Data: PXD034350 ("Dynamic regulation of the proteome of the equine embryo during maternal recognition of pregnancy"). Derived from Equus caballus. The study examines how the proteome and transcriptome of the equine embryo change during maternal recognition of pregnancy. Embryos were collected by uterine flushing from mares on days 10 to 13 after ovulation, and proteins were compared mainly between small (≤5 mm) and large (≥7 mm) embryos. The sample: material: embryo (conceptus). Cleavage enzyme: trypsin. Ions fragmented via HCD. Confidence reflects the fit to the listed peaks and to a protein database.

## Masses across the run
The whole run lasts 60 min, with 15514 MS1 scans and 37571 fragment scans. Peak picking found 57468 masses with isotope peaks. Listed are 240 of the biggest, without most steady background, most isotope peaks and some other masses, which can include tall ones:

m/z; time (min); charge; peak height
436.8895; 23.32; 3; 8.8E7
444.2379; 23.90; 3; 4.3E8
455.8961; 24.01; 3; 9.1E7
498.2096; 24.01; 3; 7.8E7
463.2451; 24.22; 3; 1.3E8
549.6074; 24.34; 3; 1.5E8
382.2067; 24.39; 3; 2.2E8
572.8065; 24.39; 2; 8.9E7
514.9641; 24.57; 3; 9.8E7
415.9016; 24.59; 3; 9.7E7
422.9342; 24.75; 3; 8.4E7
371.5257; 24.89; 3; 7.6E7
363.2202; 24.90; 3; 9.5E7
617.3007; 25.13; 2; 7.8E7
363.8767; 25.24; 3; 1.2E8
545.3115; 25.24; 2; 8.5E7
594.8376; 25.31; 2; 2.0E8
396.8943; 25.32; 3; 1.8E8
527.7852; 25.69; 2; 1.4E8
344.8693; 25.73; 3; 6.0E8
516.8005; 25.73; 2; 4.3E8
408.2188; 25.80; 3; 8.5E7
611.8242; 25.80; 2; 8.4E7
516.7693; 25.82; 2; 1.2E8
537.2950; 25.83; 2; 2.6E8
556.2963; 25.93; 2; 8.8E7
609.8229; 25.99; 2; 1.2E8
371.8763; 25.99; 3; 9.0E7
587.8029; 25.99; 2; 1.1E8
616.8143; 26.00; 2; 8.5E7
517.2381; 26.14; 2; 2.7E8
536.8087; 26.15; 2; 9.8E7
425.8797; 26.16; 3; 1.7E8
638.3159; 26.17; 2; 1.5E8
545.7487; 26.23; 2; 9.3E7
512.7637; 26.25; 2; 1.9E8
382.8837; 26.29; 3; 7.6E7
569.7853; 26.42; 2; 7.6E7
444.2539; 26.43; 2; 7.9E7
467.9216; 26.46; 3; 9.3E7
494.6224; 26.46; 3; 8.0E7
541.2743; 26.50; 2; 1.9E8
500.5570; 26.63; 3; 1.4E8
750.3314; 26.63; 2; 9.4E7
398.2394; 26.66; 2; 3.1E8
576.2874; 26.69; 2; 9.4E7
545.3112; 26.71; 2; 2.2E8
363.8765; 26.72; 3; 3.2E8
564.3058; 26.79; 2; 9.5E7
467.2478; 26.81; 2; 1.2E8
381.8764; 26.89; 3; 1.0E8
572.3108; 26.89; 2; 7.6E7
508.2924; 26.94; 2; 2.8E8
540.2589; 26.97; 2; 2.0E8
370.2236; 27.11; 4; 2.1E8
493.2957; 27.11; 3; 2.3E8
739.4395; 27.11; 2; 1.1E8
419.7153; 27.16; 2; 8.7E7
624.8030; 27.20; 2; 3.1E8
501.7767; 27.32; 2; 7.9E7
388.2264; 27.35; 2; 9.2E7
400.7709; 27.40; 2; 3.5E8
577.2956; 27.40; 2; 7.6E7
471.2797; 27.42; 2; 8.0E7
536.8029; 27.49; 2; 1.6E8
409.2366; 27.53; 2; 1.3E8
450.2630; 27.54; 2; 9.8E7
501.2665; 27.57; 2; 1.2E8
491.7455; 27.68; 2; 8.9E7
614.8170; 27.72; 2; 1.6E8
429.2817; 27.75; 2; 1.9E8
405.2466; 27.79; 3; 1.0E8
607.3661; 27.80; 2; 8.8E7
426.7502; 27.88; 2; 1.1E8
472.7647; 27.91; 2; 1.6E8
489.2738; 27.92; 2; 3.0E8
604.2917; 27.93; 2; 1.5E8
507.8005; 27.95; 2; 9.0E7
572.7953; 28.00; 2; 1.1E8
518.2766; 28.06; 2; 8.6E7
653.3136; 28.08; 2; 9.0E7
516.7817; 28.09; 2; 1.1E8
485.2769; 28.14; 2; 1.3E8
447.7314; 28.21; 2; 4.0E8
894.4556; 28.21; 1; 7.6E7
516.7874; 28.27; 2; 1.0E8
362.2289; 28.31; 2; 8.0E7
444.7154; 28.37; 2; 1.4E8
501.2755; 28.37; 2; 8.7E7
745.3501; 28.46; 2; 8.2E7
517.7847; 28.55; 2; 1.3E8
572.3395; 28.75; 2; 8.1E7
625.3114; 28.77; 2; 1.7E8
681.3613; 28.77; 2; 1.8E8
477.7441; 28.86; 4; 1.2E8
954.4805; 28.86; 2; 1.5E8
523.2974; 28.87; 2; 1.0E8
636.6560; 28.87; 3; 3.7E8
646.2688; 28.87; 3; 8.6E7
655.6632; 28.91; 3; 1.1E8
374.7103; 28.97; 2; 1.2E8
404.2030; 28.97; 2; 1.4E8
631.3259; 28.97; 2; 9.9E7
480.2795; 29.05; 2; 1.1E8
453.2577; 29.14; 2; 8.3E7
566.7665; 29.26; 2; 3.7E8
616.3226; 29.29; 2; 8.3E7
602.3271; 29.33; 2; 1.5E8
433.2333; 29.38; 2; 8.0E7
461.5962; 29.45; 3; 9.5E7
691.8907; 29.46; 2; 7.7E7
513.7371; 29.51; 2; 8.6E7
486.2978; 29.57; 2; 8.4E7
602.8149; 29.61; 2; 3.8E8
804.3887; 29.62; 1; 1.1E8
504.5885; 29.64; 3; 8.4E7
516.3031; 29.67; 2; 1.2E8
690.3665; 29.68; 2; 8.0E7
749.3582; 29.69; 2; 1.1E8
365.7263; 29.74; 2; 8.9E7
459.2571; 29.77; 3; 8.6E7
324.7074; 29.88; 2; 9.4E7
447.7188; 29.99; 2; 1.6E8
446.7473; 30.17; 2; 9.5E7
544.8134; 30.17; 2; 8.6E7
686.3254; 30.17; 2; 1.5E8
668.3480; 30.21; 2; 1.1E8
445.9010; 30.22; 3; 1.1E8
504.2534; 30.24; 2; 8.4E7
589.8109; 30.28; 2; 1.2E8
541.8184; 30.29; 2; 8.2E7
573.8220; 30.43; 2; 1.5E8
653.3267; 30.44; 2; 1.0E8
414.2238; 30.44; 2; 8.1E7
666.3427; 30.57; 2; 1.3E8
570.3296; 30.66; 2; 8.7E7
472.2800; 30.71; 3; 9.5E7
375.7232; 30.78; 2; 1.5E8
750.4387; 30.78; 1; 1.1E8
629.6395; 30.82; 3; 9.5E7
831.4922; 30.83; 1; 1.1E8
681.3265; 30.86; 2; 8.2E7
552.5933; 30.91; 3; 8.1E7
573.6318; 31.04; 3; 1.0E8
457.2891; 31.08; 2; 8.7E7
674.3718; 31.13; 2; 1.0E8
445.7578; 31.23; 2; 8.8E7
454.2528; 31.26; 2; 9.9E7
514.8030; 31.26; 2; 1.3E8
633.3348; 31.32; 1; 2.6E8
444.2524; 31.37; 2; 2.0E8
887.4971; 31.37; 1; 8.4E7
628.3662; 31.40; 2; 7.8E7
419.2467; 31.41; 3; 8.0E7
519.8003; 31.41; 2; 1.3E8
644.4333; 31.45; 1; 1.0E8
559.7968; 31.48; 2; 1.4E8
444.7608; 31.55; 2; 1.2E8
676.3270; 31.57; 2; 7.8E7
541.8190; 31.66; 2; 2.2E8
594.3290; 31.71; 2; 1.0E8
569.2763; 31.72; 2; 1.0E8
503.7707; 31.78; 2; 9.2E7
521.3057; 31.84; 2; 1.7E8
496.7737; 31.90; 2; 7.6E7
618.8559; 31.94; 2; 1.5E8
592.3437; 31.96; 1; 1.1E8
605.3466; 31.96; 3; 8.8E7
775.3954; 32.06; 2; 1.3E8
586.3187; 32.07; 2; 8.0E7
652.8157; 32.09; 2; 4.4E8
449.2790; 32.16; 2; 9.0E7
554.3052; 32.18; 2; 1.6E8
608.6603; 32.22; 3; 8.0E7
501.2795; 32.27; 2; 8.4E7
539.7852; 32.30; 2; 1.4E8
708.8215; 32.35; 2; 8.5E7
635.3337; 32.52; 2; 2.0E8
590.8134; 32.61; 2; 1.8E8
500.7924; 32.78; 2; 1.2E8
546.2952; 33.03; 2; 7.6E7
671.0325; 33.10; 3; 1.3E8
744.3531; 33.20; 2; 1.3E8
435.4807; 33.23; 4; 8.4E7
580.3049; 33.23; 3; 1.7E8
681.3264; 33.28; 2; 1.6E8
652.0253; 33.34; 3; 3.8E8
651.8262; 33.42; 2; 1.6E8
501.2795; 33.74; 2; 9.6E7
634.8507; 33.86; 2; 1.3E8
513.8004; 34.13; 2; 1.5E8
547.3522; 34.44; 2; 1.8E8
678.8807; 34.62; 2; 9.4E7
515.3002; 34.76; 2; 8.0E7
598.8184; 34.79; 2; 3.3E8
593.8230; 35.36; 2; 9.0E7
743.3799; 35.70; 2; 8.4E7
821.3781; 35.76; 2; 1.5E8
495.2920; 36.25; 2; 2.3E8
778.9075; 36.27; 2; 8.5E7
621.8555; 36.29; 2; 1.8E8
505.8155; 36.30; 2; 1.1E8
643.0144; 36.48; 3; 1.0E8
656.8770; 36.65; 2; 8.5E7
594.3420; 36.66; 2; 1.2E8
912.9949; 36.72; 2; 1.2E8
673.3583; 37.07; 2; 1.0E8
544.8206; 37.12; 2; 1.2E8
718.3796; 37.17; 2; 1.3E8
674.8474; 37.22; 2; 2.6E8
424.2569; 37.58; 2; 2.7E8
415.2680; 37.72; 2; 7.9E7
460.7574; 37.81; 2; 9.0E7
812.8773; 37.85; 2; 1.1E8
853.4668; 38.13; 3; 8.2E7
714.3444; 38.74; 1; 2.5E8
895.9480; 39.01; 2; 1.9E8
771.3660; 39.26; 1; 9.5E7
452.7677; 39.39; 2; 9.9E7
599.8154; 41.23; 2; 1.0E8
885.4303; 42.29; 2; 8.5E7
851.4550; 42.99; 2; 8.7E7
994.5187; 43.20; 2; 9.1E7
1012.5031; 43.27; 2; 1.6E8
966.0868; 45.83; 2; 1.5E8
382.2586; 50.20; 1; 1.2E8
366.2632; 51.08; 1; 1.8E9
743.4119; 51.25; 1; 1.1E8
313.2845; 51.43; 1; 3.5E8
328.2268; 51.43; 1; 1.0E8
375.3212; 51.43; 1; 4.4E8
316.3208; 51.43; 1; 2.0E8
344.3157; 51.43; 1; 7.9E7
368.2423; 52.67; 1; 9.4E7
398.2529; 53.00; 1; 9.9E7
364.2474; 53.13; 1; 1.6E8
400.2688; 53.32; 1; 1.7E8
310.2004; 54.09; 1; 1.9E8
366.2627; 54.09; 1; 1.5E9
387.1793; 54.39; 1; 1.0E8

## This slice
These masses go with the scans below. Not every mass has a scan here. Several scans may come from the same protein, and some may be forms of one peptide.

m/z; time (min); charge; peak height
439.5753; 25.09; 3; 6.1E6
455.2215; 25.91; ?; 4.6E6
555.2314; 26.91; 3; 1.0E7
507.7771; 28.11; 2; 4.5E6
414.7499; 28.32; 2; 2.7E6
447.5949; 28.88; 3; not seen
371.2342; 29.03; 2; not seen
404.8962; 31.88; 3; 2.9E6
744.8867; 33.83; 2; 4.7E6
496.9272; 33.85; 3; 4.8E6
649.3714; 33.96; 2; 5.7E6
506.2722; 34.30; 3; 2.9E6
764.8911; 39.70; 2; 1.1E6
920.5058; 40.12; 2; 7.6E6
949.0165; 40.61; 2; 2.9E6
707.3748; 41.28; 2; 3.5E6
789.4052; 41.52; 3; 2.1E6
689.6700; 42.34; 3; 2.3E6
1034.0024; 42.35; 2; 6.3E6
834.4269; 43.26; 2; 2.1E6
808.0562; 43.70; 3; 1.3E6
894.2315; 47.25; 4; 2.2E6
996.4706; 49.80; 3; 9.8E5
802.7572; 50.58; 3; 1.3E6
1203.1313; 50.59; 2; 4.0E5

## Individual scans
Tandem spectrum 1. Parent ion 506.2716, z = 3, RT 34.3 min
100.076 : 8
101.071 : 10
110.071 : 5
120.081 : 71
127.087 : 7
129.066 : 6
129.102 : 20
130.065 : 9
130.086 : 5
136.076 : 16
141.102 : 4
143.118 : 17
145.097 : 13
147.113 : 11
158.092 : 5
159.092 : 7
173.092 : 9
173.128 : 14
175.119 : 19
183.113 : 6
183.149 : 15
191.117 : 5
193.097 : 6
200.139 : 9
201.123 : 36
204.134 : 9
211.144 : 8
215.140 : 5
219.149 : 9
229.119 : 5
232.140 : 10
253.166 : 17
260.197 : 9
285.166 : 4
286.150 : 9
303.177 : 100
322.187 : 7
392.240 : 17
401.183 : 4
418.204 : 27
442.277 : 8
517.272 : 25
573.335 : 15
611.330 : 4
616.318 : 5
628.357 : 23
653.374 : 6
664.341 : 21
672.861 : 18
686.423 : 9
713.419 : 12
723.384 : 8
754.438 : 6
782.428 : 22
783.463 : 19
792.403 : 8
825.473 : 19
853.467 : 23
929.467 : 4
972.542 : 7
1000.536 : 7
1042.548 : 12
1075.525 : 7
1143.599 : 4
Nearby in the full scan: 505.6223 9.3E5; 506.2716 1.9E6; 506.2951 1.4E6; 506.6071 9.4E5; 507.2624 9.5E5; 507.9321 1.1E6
Plausible peptides: {"ATIRPWGAFVDQR": "high, 98%"}
Ion assignments:
  175.119 y1
  303.177 y2
  418.204 y3
  517.272 y4
  664.341 y5
  792.403 y7
  1075.525 y9
  616.318 y10++
  672.861 y11++
  723.384 y12++
  173.092 b2
  442.277 b4
  782.428 b7
  853.467 b8
  1000.536 b9
  158.092 y1-NH3
  285.166 y2-H2O
  286.150 y2-NH3
  145.097 a2
  754.438 a7
  825.473 a8
  972.542 a9
  129.066 int GA
  215.140 int TI
  101.071 Imm-Q
  120.081 Imm-F
  159.092 Imm-W

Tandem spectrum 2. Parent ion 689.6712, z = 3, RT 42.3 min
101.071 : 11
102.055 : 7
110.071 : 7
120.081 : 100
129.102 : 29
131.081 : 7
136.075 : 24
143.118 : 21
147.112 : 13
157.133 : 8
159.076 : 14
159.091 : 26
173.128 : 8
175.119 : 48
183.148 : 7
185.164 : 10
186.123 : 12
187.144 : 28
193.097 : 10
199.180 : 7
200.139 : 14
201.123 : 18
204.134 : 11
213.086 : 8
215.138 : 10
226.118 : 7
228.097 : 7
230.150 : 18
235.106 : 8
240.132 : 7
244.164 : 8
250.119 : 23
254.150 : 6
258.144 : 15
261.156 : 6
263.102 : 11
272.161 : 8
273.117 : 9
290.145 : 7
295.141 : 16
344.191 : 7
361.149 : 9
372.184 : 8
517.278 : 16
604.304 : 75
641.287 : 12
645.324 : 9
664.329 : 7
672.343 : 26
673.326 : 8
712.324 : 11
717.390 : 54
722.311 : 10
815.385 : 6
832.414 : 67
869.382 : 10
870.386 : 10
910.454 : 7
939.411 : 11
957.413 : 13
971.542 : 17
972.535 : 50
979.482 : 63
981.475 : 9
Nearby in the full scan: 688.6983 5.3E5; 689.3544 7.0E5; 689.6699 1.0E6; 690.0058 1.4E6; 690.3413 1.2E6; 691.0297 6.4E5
Plausible peptides: {"GTGGVDTAATGSIFDISNLDR": "high, 99%"}
Ion assignments:
  175.119 y1
  290.145 y2
  517.278 y4
  604.304 y5
  717.390 y6
  832.414 y7
  979.482 y8
  159.076 b2
  273.117 b4
  372.184 b5
  815.385 y7-NH3
  641.287 b8-H2O
  712.324 b9-H2O
  870.386 b11-H2O
  957.413 b12-H2O
  131.081 a2
  344.191 a5
  173.128 int SI-CO
  201.123 int SI
  235.106 int FD-CO
  240.132 int GSI-H2O
  258.144 int GSI
  263.102 int FD
  120.081 Imm-F

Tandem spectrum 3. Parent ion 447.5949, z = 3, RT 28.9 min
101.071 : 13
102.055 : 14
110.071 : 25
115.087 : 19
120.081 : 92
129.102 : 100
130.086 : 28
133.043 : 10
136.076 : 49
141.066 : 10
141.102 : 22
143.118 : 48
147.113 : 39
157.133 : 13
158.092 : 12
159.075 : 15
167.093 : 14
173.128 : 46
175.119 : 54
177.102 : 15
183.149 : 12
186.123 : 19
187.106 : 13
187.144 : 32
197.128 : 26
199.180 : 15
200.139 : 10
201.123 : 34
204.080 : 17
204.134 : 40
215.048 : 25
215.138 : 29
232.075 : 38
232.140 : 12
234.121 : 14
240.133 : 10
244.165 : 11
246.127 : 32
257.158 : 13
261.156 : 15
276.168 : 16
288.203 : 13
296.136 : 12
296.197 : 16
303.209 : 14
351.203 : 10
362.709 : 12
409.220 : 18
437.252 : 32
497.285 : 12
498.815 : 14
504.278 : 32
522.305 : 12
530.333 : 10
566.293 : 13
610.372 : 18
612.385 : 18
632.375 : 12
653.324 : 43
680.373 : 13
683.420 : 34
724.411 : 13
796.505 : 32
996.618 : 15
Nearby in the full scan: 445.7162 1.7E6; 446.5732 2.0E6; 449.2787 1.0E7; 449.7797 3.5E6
Plausible peptides: {"AC(cam)ISLLASHLKK": "high, 99%"}
Ion assignments:
  147.113 y1
  612.385 y5
  683.420 y6
  796.505 y7
  996.618 y9
  498.815 y9++
  232.075 b2
  129.102 y1-H2O
  130.086 y1-NH3
  204.080 a2
  110.071 Imm-H
  133.043 Imm-C(cam)

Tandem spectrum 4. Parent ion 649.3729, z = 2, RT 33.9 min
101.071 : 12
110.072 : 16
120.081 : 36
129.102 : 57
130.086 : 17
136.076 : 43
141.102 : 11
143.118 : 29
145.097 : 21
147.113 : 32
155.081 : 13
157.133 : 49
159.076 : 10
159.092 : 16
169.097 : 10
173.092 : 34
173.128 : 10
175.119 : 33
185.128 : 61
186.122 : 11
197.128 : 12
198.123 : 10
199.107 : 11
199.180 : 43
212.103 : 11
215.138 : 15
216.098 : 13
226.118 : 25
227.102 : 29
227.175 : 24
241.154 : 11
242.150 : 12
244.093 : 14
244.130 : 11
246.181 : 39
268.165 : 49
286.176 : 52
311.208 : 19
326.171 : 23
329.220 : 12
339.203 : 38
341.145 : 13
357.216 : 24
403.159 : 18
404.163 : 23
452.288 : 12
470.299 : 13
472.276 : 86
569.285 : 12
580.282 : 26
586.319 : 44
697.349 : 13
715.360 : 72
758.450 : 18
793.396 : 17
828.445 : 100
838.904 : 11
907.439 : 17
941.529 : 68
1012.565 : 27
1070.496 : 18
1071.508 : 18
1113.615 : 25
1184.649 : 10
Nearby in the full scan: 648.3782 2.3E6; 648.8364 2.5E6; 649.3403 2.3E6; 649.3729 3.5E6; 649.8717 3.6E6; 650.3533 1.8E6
Plausible peptides: {"LATALLENPEVK": "high, 99%"}
Ion assignments:
  147.113 y1
  246.181 y2
  472.276 y4
  586.319 y5
  715.360 y6
  828.445 y7
  941.529 y8
  1012.565 y9
  1113.615 y10
  1184.649 y11
  185.128 b2
  286.176 b3
  357.216 b4
  470.299 b5
  129.102 y1-H2O
  130.086 y1-NH3
  697.349 y6-H2O
  268.165 b3-H2O
  339.203 b4-H2O
  452.288 b5-H2O
  157.133 a2
  329.220 a4
  145.097 int AT-CO
  155.081 int AT-H2O
  173.092 int AT
  199.107 int PE-CO
  199.180 int LL-CO
  212.103 int NP
  216.098 int EN-CO
  226.118 int ATA-H2O
  227.102 int PE
  227.175 int LL
  244.093 int EN
  244.130 int ATA
  326.171 int PEV
  341.145 int ENP

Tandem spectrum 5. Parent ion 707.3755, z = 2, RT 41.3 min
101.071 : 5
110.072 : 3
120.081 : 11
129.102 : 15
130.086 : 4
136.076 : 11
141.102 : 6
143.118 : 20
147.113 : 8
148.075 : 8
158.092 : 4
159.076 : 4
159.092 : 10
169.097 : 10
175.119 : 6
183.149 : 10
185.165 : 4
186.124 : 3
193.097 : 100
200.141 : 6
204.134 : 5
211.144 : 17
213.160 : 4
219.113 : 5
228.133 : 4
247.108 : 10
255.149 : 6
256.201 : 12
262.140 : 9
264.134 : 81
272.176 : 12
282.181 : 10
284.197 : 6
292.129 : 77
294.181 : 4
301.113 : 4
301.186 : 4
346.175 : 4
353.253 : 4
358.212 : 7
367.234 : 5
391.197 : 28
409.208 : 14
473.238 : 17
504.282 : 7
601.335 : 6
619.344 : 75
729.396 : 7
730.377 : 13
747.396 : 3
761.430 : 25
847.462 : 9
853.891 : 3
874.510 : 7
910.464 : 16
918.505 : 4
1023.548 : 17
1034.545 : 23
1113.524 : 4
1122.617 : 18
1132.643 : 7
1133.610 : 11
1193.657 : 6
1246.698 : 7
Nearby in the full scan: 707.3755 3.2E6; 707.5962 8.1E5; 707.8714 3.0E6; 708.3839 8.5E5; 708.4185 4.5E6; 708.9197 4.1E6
Plausible peptides: {"(cam)-YAVLYQPLFDK": "fairly high, 85%", "other": "very low, 15%"}
Ion assignments:
  147.113 y1
  262.140 y2
  409.208 y3
  619.344 y5
  747.396 y6
  910.464 y7
  1023.548 y8
  1122.617 y9
  1193.657 y10
  292.129 b2
  391.197 b3
  504.282 b4
  129.102 y1-H2O
  130.086 y1-NH3
  601.335 y5-H2O
  729.396 y6-H2O
  730.377 y6-NH3
  193.097 a1
  264.134 a2
  183.149 int PL-CO
  185.165 int VL-CO
  211.144 int PL
  213.160 int VL
  284.197 int AVL
  358.212 int PLF
  473.238 int PLFD
  101.071 Imm-Q
  120.081 Imm-F
  136.076 Imm-Y

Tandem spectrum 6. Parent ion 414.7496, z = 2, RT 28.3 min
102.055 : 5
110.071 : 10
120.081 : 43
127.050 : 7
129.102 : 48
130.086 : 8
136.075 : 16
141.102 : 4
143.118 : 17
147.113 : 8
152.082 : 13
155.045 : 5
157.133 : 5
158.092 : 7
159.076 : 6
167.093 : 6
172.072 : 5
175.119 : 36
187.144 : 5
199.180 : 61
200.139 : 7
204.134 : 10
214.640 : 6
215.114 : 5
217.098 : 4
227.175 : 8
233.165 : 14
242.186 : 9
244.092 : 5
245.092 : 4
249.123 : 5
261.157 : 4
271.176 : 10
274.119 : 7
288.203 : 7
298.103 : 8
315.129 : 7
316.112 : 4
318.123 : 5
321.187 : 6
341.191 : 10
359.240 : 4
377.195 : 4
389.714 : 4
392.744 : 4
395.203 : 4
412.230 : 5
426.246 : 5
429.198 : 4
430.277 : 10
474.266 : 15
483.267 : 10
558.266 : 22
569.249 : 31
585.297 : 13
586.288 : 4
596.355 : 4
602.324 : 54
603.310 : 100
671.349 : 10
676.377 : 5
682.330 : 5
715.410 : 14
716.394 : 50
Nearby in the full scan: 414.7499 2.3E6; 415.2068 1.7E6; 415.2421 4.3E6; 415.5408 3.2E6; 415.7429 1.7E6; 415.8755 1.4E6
Plausible peptides: {"LLQDAIR": "low, 50%", "IID(cam)AALR": "very low, 30%", "IIGADALR": "very low, 10%", "other": "very low, 10%"}
More than one sequence is compatible with the scan.
Ion assignments (first sequence):
  175.119 y1
  288.203 y2
  359.240 y3
  474.266 y4
  602.324 y5
  715.410 y6
  227.175 b2
  158.092 y1-NH3
  271.176 y2-NH3
  585.297 y5-NH3
  199.180 a2
  315.129 int QDA

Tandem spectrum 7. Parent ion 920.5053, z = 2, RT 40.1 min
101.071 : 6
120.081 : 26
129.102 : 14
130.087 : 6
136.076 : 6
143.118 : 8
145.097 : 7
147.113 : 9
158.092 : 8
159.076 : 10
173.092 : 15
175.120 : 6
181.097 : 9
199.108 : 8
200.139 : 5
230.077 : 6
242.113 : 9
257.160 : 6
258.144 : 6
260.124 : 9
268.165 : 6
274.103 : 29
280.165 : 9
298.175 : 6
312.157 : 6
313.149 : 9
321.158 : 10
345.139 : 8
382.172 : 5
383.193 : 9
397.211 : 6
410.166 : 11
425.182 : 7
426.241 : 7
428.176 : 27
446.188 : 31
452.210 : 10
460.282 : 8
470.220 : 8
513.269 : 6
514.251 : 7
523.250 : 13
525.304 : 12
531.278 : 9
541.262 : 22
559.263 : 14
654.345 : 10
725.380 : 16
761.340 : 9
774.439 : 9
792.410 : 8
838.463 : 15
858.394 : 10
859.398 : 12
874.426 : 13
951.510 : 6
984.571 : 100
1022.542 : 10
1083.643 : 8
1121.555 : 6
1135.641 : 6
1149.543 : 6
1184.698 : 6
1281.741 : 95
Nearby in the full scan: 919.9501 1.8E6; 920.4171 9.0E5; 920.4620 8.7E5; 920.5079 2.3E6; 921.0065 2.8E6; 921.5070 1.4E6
Plausible peptides: {"TASADLPTVPLGSAVEAIK": "high, 99%"}
Ion assignments:
  147.113 y1
  774.439 y8
  984.571 y10
  1083.643 y11
  1184.698 y12
  1281.741 y13
  173.092 b2
  260.124 b3
  446.188 b5
  129.102 y1-H2O
  130.087 y1-NH3
  242.113 b3-H2O
  313.149 b4-H2O
  428.176 b5-H2O
  541.262 b6-H2O
  145.097 a2
  159.076 int AS
  181.097 int PT-H2O
  199.108 int PT
  258.144 int LGS
  268.165 int PLG
  274.103 int SAD
  280.165 int PTV-H2O
  298.175 int PTV
  345.139 int ASAD
  525.304 int PLGSAV

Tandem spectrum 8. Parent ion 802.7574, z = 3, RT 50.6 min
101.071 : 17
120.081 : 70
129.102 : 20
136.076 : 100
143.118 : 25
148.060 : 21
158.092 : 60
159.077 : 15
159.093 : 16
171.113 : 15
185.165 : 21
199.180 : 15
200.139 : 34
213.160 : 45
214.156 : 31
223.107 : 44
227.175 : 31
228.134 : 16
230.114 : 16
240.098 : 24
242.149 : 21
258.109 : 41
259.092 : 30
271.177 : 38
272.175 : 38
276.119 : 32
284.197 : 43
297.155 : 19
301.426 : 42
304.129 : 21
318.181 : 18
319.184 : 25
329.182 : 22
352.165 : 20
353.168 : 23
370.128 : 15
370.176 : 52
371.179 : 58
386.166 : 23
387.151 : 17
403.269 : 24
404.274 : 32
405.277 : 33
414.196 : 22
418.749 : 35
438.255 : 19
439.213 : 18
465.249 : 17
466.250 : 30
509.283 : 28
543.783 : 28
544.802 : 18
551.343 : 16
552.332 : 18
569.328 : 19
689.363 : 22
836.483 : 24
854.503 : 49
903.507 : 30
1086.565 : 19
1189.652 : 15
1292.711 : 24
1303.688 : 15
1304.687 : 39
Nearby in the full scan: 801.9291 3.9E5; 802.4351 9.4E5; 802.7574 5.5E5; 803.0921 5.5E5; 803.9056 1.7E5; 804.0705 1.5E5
Plausible peptides: {"QIVDILTAYASAVGIGTTQVQQE with an M+1 precursor": "low, 60%", "other": "low, 40%"}
Ion assignments:
  148.060 y1
  276.119 y2
  242.149 b2
  569.328 b5
  854.503 b8
  258.109 y2-H2O
  259.092 y2-NH3
  386.166 y3-H2O
  387.151 y3-NH3
  439.213 b4-NH3
  836.483 b8-H2O
  101.071 a1
  214.156 a2
  228.134 int AVG
  230.114 int ASA
  329.182 int TQV
  136.076 Imm-Y

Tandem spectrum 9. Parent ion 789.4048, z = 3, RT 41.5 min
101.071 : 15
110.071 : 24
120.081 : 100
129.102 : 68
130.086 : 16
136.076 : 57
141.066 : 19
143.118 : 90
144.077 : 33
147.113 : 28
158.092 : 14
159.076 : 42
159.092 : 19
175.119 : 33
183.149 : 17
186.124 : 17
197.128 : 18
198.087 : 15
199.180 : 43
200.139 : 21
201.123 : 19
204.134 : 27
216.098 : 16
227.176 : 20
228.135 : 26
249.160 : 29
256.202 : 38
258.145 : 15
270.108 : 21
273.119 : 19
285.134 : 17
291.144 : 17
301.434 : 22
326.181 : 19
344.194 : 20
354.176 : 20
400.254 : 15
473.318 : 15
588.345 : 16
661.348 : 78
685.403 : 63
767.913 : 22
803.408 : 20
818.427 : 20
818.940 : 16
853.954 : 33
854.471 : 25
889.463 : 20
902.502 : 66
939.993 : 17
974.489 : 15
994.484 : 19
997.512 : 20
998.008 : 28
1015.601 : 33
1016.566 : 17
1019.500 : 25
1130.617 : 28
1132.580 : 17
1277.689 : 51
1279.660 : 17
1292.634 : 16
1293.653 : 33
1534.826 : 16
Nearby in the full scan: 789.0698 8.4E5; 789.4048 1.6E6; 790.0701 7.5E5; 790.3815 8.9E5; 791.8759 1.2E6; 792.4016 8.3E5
Plausible peptides: {"GTGGVDTAATGSIFDISNLDRLGK with an M+1 precursor": "high, 99%"}
Ion assignments:
  147.113 y1
  204.134 y2
  473.318 y4
  588.345 y5
  902.502 y8
  1015.601 y9
  1130.617 y10
  1277.689 y11
  1534.826 y14
  767.913 y14++
  818.427 y15++
  853.954 y16++
  889.463 y17++
  939.993 y18++
  997.512 y19++
  159.076 b2
  216.098 b3
  273.119 b4
  129.102 y1-H2O
  130.086 y1-NH3
  186.124 y2-H2O
  141.066 b2-H2O
  198.087 b3-H2O
  354.176 b5-H2O
  258.145 int GSI
  120.081 Imm-F
  998.008 y19++ 13C

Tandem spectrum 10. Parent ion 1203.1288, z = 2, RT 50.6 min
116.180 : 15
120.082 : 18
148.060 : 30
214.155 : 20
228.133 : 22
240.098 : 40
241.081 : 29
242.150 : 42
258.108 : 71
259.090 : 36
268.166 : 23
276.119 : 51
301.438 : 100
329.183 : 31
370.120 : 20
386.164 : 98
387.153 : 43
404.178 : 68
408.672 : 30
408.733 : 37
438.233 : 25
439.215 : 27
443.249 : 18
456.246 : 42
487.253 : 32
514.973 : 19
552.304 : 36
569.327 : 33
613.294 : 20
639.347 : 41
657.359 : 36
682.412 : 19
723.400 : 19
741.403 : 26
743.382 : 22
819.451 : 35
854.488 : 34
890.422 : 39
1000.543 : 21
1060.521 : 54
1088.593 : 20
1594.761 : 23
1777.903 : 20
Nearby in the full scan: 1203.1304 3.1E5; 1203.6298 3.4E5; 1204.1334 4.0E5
Plausible peptides: {"QIVDILTAYASAVGIGTTQVQQE": "high, 99%"}
Ion assignments:
  148.060 y1
  276.119 y2
  404.178 y3
  890.422 y8
  1060.521 y10
  242.150 b2
  456.246 b4
  569.327 b5
  682.412 b6
  854.488 b8
  1088.593 b10
  258.108 y2-H2O
  259.090 y2-NH3
  386.164 y3-H2O
  387.153 y3-NH3
  613.294 y5-H2O
  438.233 b4-H2O
  439.215 b4-NH3
  552.304 b5-NH3
  1000.543 b9-NH3
  214.155 a2
  228.133 int QV
  329.183 int TQV
  443.249 int DILT

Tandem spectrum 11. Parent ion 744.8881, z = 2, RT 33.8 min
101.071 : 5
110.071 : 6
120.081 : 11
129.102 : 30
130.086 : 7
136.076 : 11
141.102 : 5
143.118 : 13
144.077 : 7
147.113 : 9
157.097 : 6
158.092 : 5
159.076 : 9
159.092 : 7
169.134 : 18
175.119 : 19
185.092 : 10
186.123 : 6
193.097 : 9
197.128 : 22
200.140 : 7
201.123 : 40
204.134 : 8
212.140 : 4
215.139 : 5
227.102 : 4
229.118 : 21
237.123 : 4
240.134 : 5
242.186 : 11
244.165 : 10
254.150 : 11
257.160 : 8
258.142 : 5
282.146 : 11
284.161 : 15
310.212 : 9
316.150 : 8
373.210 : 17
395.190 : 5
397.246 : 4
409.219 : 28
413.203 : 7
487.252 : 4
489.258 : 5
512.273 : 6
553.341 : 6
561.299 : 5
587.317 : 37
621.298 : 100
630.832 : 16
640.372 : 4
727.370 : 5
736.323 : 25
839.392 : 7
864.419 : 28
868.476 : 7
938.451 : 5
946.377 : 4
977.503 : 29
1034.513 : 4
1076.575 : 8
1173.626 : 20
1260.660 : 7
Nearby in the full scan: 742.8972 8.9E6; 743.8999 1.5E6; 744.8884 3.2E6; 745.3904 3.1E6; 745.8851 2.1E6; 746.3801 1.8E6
Plausible peptides: {"DISPVLKDPDSFR": "high, 99%"}
Ion assignments:
  175.119 y1
  409.219 y3
  621.298 y5
  736.323 y6
  864.419 y7
  977.503 y8
  489.258 y8++
  1076.575 y9
  1173.626 y10
  587.317 y10++
  1260.660 y11
  630.832 y11++
  229.118 b2
  316.150 b3
  413.203 b4
  512.273 b5
  868.476 b8
  158.092 y1-NH3
  395.190 b4-H2O
  201.123 a2
  157.097 int SP-CO
  169.134 int PV-CO
  185.092 int SP
  197.128 int PV
  242.186 int LK
  284.161 int SPV
  310.212 int PVL
  397.246 int ISPV
  120.081 Imm-F

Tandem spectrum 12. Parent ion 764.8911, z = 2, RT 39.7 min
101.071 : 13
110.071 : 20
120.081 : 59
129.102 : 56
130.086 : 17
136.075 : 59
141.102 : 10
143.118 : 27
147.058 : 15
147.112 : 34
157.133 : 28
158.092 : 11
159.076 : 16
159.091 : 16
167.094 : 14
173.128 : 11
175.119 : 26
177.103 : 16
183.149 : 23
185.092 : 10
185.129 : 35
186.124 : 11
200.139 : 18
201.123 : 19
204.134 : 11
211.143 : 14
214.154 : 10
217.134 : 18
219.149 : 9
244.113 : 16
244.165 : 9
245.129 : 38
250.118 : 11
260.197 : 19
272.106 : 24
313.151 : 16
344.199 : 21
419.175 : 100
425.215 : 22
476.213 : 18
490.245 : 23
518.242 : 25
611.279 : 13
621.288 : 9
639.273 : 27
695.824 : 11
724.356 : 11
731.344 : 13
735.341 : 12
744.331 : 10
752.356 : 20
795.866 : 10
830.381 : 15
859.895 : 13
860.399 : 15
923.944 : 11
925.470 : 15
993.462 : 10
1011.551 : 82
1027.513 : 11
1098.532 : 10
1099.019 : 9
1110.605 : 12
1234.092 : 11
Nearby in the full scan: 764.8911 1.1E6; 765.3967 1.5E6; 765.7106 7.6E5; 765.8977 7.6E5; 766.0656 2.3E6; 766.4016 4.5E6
Plausible peptides: {"(carb)-MPFVPTNYYILK": "fairly high, 85%", "other": "very low, 15%"}
Ion assignments:
  147.112 y1
  260.197 y2
  1011.551 y8
  272.106 b2
  419.175 b3
  518.242 b4
  830.381 b7
  129.102 y1-H2O
  130.086 y1-NH3
  147.058 a1
  244.113 a2
  490.245 a4
  313.151 int PTN
  344.199 int PFV
  476.213 int PTNY
  639.273 int PTNYY
  752.356 int PTNYYI
  120.081 Imm-F
  136.075 Imm-Y

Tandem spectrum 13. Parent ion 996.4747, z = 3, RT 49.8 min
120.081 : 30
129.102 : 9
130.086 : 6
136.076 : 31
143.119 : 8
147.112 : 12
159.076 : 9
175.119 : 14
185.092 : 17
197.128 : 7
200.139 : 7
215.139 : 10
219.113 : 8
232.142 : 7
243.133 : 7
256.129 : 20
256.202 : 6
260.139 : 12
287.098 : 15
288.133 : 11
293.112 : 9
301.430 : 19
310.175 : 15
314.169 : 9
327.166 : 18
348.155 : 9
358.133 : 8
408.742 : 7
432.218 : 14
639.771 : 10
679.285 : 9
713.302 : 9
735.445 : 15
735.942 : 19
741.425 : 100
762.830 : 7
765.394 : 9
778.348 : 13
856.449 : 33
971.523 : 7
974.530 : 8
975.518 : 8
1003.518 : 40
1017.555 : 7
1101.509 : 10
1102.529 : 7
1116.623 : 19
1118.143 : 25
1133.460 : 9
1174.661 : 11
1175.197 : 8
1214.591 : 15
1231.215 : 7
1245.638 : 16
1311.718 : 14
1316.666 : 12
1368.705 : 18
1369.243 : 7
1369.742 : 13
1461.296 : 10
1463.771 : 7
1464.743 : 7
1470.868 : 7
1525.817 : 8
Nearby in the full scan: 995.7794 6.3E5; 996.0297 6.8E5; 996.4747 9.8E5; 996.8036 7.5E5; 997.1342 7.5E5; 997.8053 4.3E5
Plausible peptides: not identified

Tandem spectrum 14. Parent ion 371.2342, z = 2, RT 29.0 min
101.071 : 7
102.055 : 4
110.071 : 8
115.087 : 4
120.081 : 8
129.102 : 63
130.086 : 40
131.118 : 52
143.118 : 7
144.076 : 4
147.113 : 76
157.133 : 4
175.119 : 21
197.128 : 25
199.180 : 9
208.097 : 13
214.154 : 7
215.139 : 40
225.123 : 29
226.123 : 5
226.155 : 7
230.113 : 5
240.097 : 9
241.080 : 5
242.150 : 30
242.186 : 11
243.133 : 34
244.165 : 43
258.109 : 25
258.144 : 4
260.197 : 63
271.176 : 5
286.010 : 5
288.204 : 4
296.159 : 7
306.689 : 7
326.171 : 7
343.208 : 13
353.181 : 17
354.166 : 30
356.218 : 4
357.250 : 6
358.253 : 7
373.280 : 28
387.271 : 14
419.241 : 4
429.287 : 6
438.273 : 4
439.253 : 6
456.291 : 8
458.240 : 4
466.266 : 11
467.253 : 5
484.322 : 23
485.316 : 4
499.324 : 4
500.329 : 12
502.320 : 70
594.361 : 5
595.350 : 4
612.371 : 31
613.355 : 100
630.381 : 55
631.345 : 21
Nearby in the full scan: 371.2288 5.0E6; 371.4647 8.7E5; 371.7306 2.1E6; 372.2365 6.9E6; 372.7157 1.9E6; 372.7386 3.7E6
Plausible peptides: {"KPSAPLK with an M+1 precursor": "fairly high, 90%"}
Ion assignments:
  147.113 y1
  260.197 y2
  357.250 y3
  612.371 y6
  306.689 y6++
  226.155 b2
  594.361 b6
  129.102 y1-H2O
  130.086 y1-NH3
  242.186 y2-H2O
  595.350 y6-NH3
  296.159 b3-NH3
  353.181 int PSAP
  466.266 int PSAPL

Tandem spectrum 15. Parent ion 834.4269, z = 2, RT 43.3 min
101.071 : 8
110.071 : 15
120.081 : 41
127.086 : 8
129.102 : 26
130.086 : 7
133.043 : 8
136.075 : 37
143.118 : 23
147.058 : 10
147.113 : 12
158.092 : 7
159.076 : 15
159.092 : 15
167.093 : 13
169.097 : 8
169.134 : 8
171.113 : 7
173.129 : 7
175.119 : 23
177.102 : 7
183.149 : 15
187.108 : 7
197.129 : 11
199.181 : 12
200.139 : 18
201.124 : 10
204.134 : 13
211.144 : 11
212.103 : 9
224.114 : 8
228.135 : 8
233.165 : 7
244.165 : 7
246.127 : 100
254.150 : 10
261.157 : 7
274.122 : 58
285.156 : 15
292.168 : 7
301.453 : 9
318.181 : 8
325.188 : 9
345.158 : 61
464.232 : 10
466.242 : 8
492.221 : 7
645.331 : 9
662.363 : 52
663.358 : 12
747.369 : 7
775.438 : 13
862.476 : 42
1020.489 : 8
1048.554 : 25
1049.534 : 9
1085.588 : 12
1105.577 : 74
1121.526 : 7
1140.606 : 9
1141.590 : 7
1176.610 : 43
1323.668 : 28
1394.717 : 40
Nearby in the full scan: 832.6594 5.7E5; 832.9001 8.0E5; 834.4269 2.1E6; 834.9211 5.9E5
Plausible peptides: {"(carb)-MVAFAGWSLPVQYR": "medium, 80%", "other": "very low, 20%"}
Ion assignments:
  175.119 y1
  466.242 y3
  662.363 y5
  775.438 y6
  862.476 y7
  1048.554 y8
  1105.577 y9
  1176.610 y10
  1323.668 y11
  1394.717 y12
  274.122 b2
  345.158 b3
  492.221 b4
  158.092 y1-NH3
  645.331 y5-NH3
  147.058 a1
  246.127 a2
  464.232 a4
  143.118 int VA-CO
  169.134 int PV-CO
  171.113 int VA
  173.129 int SL-CO
  183.149 int LP-CO
  197.129 int PV
  200.139 int VQ-CO
  201.124 int SL
  211.144 int LP
  228.135 int VQ
  318.181 int VAF
  325.188 int PVQ
  101.071 Imm-Q
  120.081 Imm-F
  136.075 Imm-Y
  159.092 Imm-W

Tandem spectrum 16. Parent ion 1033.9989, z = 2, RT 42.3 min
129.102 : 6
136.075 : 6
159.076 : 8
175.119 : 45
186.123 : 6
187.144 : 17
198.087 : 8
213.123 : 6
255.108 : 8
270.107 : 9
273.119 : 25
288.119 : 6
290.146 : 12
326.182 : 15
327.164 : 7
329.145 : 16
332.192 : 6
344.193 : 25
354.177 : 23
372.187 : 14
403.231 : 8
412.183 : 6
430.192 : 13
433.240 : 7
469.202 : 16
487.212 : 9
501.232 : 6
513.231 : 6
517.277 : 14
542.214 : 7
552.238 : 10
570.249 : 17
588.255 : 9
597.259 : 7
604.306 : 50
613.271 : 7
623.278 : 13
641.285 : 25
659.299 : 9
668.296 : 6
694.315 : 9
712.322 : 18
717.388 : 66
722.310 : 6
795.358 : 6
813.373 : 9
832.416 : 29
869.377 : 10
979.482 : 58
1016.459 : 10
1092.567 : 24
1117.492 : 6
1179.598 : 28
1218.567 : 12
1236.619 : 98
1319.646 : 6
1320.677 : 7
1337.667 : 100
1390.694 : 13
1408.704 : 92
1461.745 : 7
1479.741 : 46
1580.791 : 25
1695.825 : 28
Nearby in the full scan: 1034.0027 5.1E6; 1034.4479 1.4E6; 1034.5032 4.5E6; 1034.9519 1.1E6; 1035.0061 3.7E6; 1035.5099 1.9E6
Same neutral mass as scan 2, at another charge and at about the same time. Recurring here: scan 2's b5, y1, y2, y4, y5, y6, y7 and y8.
Plausible peptides: {"GTGGVDTAATGSIFDISNLDR": "high, 99%"}
Ion assignments:
  175.119 y1
  290.146 y2
  403.231 y3
  517.277 y4
  604.306 y5
  717.388 y6
  832.416 y7
  979.482 y8
  1092.567 y9
  1179.598 y10
  1236.619 y11
  1337.667 y12
  1408.704 y13
  1479.741 y14
  1580.791 y15
  1695.825 y16
  159.076 b2
  273.119 b4
  372.187 b5
  487.212 b6
  659.299 b8
  1319.646 y12-H2O
  1390.694 y13-H2O
  198.087 b3-H2O
  255.108 b4-H2O
  354.177 b5-H2O
  469.202 b6-H2O
  570.249 b7-H2O
  641.285 b8-H2O
  712.322 b9-H2O
  813.373 b10-H2O
  344.193 a5
  270.107 int DTA-H2O
  288.119 int DTA
  329.145 int GGVD
  430.192 int DISN

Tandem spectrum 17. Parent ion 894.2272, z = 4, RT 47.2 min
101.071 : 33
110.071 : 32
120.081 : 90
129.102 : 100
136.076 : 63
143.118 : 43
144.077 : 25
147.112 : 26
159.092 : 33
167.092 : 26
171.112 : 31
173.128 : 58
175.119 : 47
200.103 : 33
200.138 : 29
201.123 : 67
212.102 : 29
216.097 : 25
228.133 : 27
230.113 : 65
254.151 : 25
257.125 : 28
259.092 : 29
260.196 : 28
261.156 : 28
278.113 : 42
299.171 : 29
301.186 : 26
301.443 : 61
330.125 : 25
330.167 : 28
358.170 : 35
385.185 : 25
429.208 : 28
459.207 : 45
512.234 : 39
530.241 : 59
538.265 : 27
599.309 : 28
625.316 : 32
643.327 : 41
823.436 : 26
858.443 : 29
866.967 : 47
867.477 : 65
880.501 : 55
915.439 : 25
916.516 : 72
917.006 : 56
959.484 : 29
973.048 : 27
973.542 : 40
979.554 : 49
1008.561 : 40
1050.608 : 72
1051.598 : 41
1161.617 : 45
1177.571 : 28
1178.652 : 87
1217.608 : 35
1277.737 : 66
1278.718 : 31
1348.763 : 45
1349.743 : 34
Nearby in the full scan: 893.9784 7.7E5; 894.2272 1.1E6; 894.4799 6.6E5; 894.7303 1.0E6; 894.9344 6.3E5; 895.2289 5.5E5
Plausible peptides: {"SLEEALSQTAGITQQAIVAQNAAVQAVNAHANILK with an M+1 precursor": "low, 40%", "SLEEALSQTAGITQ(deam)QAIVAQNAAVQAVNAHANILK": "very low, 20%", "SLEEALSQTAGITQQ(deam)AIVAQNAAVQAVNAHANILK": "very low, 15%", "SLEEALSQ(deam)TAGITQQAIVAQNAAVQAVNAHANILK": "very low, 15%"}
The 1 Da shift has two readings: isotope or deamidation.
Ion assignments (first sequence):
  147.112 y1
  260.196 y2
  880.501 y8
  979.554 y9
  1050.608 y10
  1178.652 y11
  1277.737 y12
  1348.763 y13
  866.967 y17++
  916.516 y18++
  973.048 y19++
  1008.561 y20++
  201.123 b2
  330.167 b3
  459.207 b4
  530.241 b5
  643.327 b6
  959.484 b9
  129.102 y1-H2O
  1161.617 y11-NH3
  1349.743 y27-NH3++
  512.234 b5-H2O
  625.316 b6-H2O
  173.128 a2
  143.118 int GI-CO
  171.112 int GI
  200.103 int QA
  200.138 int VQ-CO
  212.102 int QT-H2O
  216.097 int SQ
  228.133 int VQ
  230.113 int QT
  257.125 int QQ
  259.092 int EE
  299.171 int VAQ
  330.125 int EEA
  358.170 int TQQ
  429.208 int TQQA
  101.071 Imm-Q
  110.071 Imm-H
  867.477 y17++ 13C
  973.542 y19++ 13C

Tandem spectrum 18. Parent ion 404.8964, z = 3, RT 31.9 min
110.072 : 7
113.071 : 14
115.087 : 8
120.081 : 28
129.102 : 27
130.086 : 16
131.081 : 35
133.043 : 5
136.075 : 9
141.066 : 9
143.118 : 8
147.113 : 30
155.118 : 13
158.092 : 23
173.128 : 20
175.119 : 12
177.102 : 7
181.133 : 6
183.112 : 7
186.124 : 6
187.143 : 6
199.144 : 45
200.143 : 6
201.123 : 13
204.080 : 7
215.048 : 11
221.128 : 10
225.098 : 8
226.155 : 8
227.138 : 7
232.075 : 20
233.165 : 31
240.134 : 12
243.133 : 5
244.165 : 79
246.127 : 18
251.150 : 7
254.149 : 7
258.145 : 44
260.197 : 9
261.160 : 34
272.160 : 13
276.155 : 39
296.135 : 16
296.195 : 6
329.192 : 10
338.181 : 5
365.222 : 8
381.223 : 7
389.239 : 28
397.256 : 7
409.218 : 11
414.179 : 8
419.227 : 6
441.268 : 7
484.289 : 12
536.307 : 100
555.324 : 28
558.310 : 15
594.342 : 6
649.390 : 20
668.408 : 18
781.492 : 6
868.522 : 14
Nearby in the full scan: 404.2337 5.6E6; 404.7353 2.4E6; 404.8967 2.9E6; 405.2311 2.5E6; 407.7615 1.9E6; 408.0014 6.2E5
Against scan 3, this peptide measures about 128.10 Da lighter. The peaks in common include scan 3's b2 and y1. Shifted by that mass: scan 3's y5 to 484.289 (y4 here), y6 to 555.324 (y5 here), y7 to 668.408 (y6 here), y9 to 868.522 (y8 here).
Plausible peptides: {"AC(cam)ISLLASHLK": "high, 99%"}
Ion assignments:
  147.113 y1
  260.197 y2
  397.256 y3
  484.289 y4
  555.324 y5
  668.408 y6
  781.492 y7
  868.522 y8
  232.075 b2
  129.102 y1-H2O
  130.086 y1-NH3
  414.179 b4-H2O
  204.080 a2
  110.072 Imm-H
  133.043 Imm-C(cam)

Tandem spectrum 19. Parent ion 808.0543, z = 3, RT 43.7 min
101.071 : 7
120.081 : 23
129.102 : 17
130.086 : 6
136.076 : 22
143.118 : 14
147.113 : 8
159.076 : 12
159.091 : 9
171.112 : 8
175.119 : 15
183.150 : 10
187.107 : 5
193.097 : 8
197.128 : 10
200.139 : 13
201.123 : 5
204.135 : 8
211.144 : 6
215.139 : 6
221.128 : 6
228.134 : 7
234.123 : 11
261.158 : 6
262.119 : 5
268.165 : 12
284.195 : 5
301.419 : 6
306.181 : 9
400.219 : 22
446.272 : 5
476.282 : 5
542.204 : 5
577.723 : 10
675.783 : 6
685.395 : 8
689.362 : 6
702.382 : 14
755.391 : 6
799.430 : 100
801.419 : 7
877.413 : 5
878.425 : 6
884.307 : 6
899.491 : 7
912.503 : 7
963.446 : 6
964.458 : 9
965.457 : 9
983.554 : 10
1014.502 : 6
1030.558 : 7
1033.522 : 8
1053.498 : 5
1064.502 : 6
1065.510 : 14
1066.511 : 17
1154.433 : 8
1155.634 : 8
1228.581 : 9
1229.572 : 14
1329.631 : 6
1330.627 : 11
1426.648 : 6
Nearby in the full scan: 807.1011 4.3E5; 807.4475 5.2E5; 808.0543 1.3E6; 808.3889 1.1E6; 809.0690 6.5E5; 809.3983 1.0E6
Plausible peptides: {"ASC(cam)SDSEFAQALTAAIPPESLTR": "fairly high, 90%"}
Ion assignments:
  175.119 y1
  476.282 y4
  702.382 y6
  799.430 y7
  400.219 y7++
  912.503 y8
  983.554 y9
  1155.634 y11
  159.076 b2
  884.307 b8
  1154.433 b11
  101.071 Imm-Q
  120.081 Imm-F

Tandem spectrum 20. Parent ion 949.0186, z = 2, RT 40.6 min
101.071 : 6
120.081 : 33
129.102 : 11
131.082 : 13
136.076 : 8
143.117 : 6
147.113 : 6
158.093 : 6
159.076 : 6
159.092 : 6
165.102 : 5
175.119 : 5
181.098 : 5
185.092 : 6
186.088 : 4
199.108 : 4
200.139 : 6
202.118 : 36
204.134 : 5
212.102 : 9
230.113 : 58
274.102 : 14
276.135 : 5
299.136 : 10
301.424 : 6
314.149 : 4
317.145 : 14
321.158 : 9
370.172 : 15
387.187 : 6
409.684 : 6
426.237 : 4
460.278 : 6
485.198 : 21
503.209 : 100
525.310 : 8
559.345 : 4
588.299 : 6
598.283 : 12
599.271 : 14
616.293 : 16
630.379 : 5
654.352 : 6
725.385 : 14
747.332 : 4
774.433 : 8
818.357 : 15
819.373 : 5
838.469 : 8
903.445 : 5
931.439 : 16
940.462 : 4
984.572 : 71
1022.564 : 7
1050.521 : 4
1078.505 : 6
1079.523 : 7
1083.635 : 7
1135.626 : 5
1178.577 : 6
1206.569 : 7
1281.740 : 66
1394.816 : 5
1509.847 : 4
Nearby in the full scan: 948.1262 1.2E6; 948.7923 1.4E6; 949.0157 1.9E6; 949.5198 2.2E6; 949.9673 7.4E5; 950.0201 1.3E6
Relative to scan 7, this peptide measures about 57.03 Da heavier. Recurring here: scan 7's y1, y8, y10, y11 and y13. Moved by the same mass: that scan's b2 to 230.113, b3 to 317.145, b5 to 503.209.
Plausible peptides: {"(cam)-TASADLPTVPLGSAVEAIK": "medium, 70%", "other": "very low, 30%"}
Ion assignments:
  147.113 y1
  460.278 y4
  559.345 y5
  630.379 y6
  774.433 y8
  984.572 y10
  1083.635 y11
  1281.740 y13
  1394.816 y14
  1509.847 y15
  159.076 b1
  230.113 b2
  317.145 b3
  503.209 b5
  616.293 b6
  129.102 y1-H2O
  212.102 b2-H2O
  299.136 b3-H2O
  370.172 b4-H2O
  485.198 b5-H2O
  598.283 b6-H2O
  131.082 a1
  202.118 a2
  588.299 a6
  181.098 int PT-H2O
  199.108 int PT
  274.102 int SAD
  387.187 int SADL
  426.237 int PLGSA

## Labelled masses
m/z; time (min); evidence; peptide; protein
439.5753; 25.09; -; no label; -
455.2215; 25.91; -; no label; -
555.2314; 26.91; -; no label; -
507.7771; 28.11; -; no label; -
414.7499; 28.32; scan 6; LLQDAIR (only a guess); -
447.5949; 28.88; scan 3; AC(cam)ISLLASHLKK; APRT
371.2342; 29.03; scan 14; KPSAPLK with an M+1 precursor; IMMT
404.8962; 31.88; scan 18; AC(cam)ISLLASHLK; APRT
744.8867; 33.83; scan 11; DISPVLKDPDSFR; APRT
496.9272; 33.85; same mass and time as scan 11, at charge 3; DISPVLKDPDSFR; APRT
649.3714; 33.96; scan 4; LATALLENPEVK; AMT
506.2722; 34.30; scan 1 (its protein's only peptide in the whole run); ATIRPWGAFVDQR; RABAC1 (rests on one peptide)
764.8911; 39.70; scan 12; (carb)-MPFVPTNYYILK; AMT
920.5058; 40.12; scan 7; TASADLPTVPLGSAVEAIK; IMMT
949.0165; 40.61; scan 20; (cam)-TASADLPTVPLGSAVEAIK (uncertain); IMMT, if the peptide is right
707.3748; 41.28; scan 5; (cam)-YAVLYQPLFDK; NAP1L1
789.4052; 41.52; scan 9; GTGGVDTAATGSIFDISNLDRLGK with an M+1 precursor; CKMT1B
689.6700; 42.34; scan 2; GTGGVDTAATGSIFDISNLDR; CKMT1B
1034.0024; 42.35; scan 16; GTGGVDTAATGSIFDISNLDR; CKMT1B
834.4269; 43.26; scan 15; (carb)-MVAFAGWSLPVQYR (uncertain); AMT, if the peptide is right
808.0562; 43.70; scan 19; ASC(cam)SDSEFAQALTAAIPPESLTR; IMMT
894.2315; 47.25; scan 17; SLEEALSQTAGITQQAIVAQNAAVQAVNAHANILK with an M+1 precursor (uncertain); IMMT
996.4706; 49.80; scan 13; no label; -
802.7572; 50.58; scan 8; QIVDILTAYASAVGIGTTQVQQE with an M+1 precursor (uncertain); IMMT, if the peptide is right
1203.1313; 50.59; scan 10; QIVDILTAYASAVGIGTTQVQQE; IMMT

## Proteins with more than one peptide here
- Scans 2, 9 and 16: 2 peptides of Creatine kinase U-type, mitochondrial (CKMT1B, F6TCR6). These scans cover residues 354-377 of its 417 residues.
- Scans 3, 11 and 18: 3 peptides of Adenine phosphoribosyltransferase (APRT, F6RHD5). These scans cover residues 32-56 of its 184 residues.
- Scans 4 and 12: 2 peptides of Aminomethyltransferase (AMT, A0A5F5PNY2). These scans cover residues 216-227 and 365-376 of its 376 residues. Scan 15 may belong here too.
- Scans 7, 10, 14, 17 and 19: 5 peptides of MICOS complex subunit MIC60 (IMMT, F6R6Y0). These scans cover residues 102-108, 221-255, 580-621 and 734-756 of its 756 residues. Scans 8 and 20 may belong here too.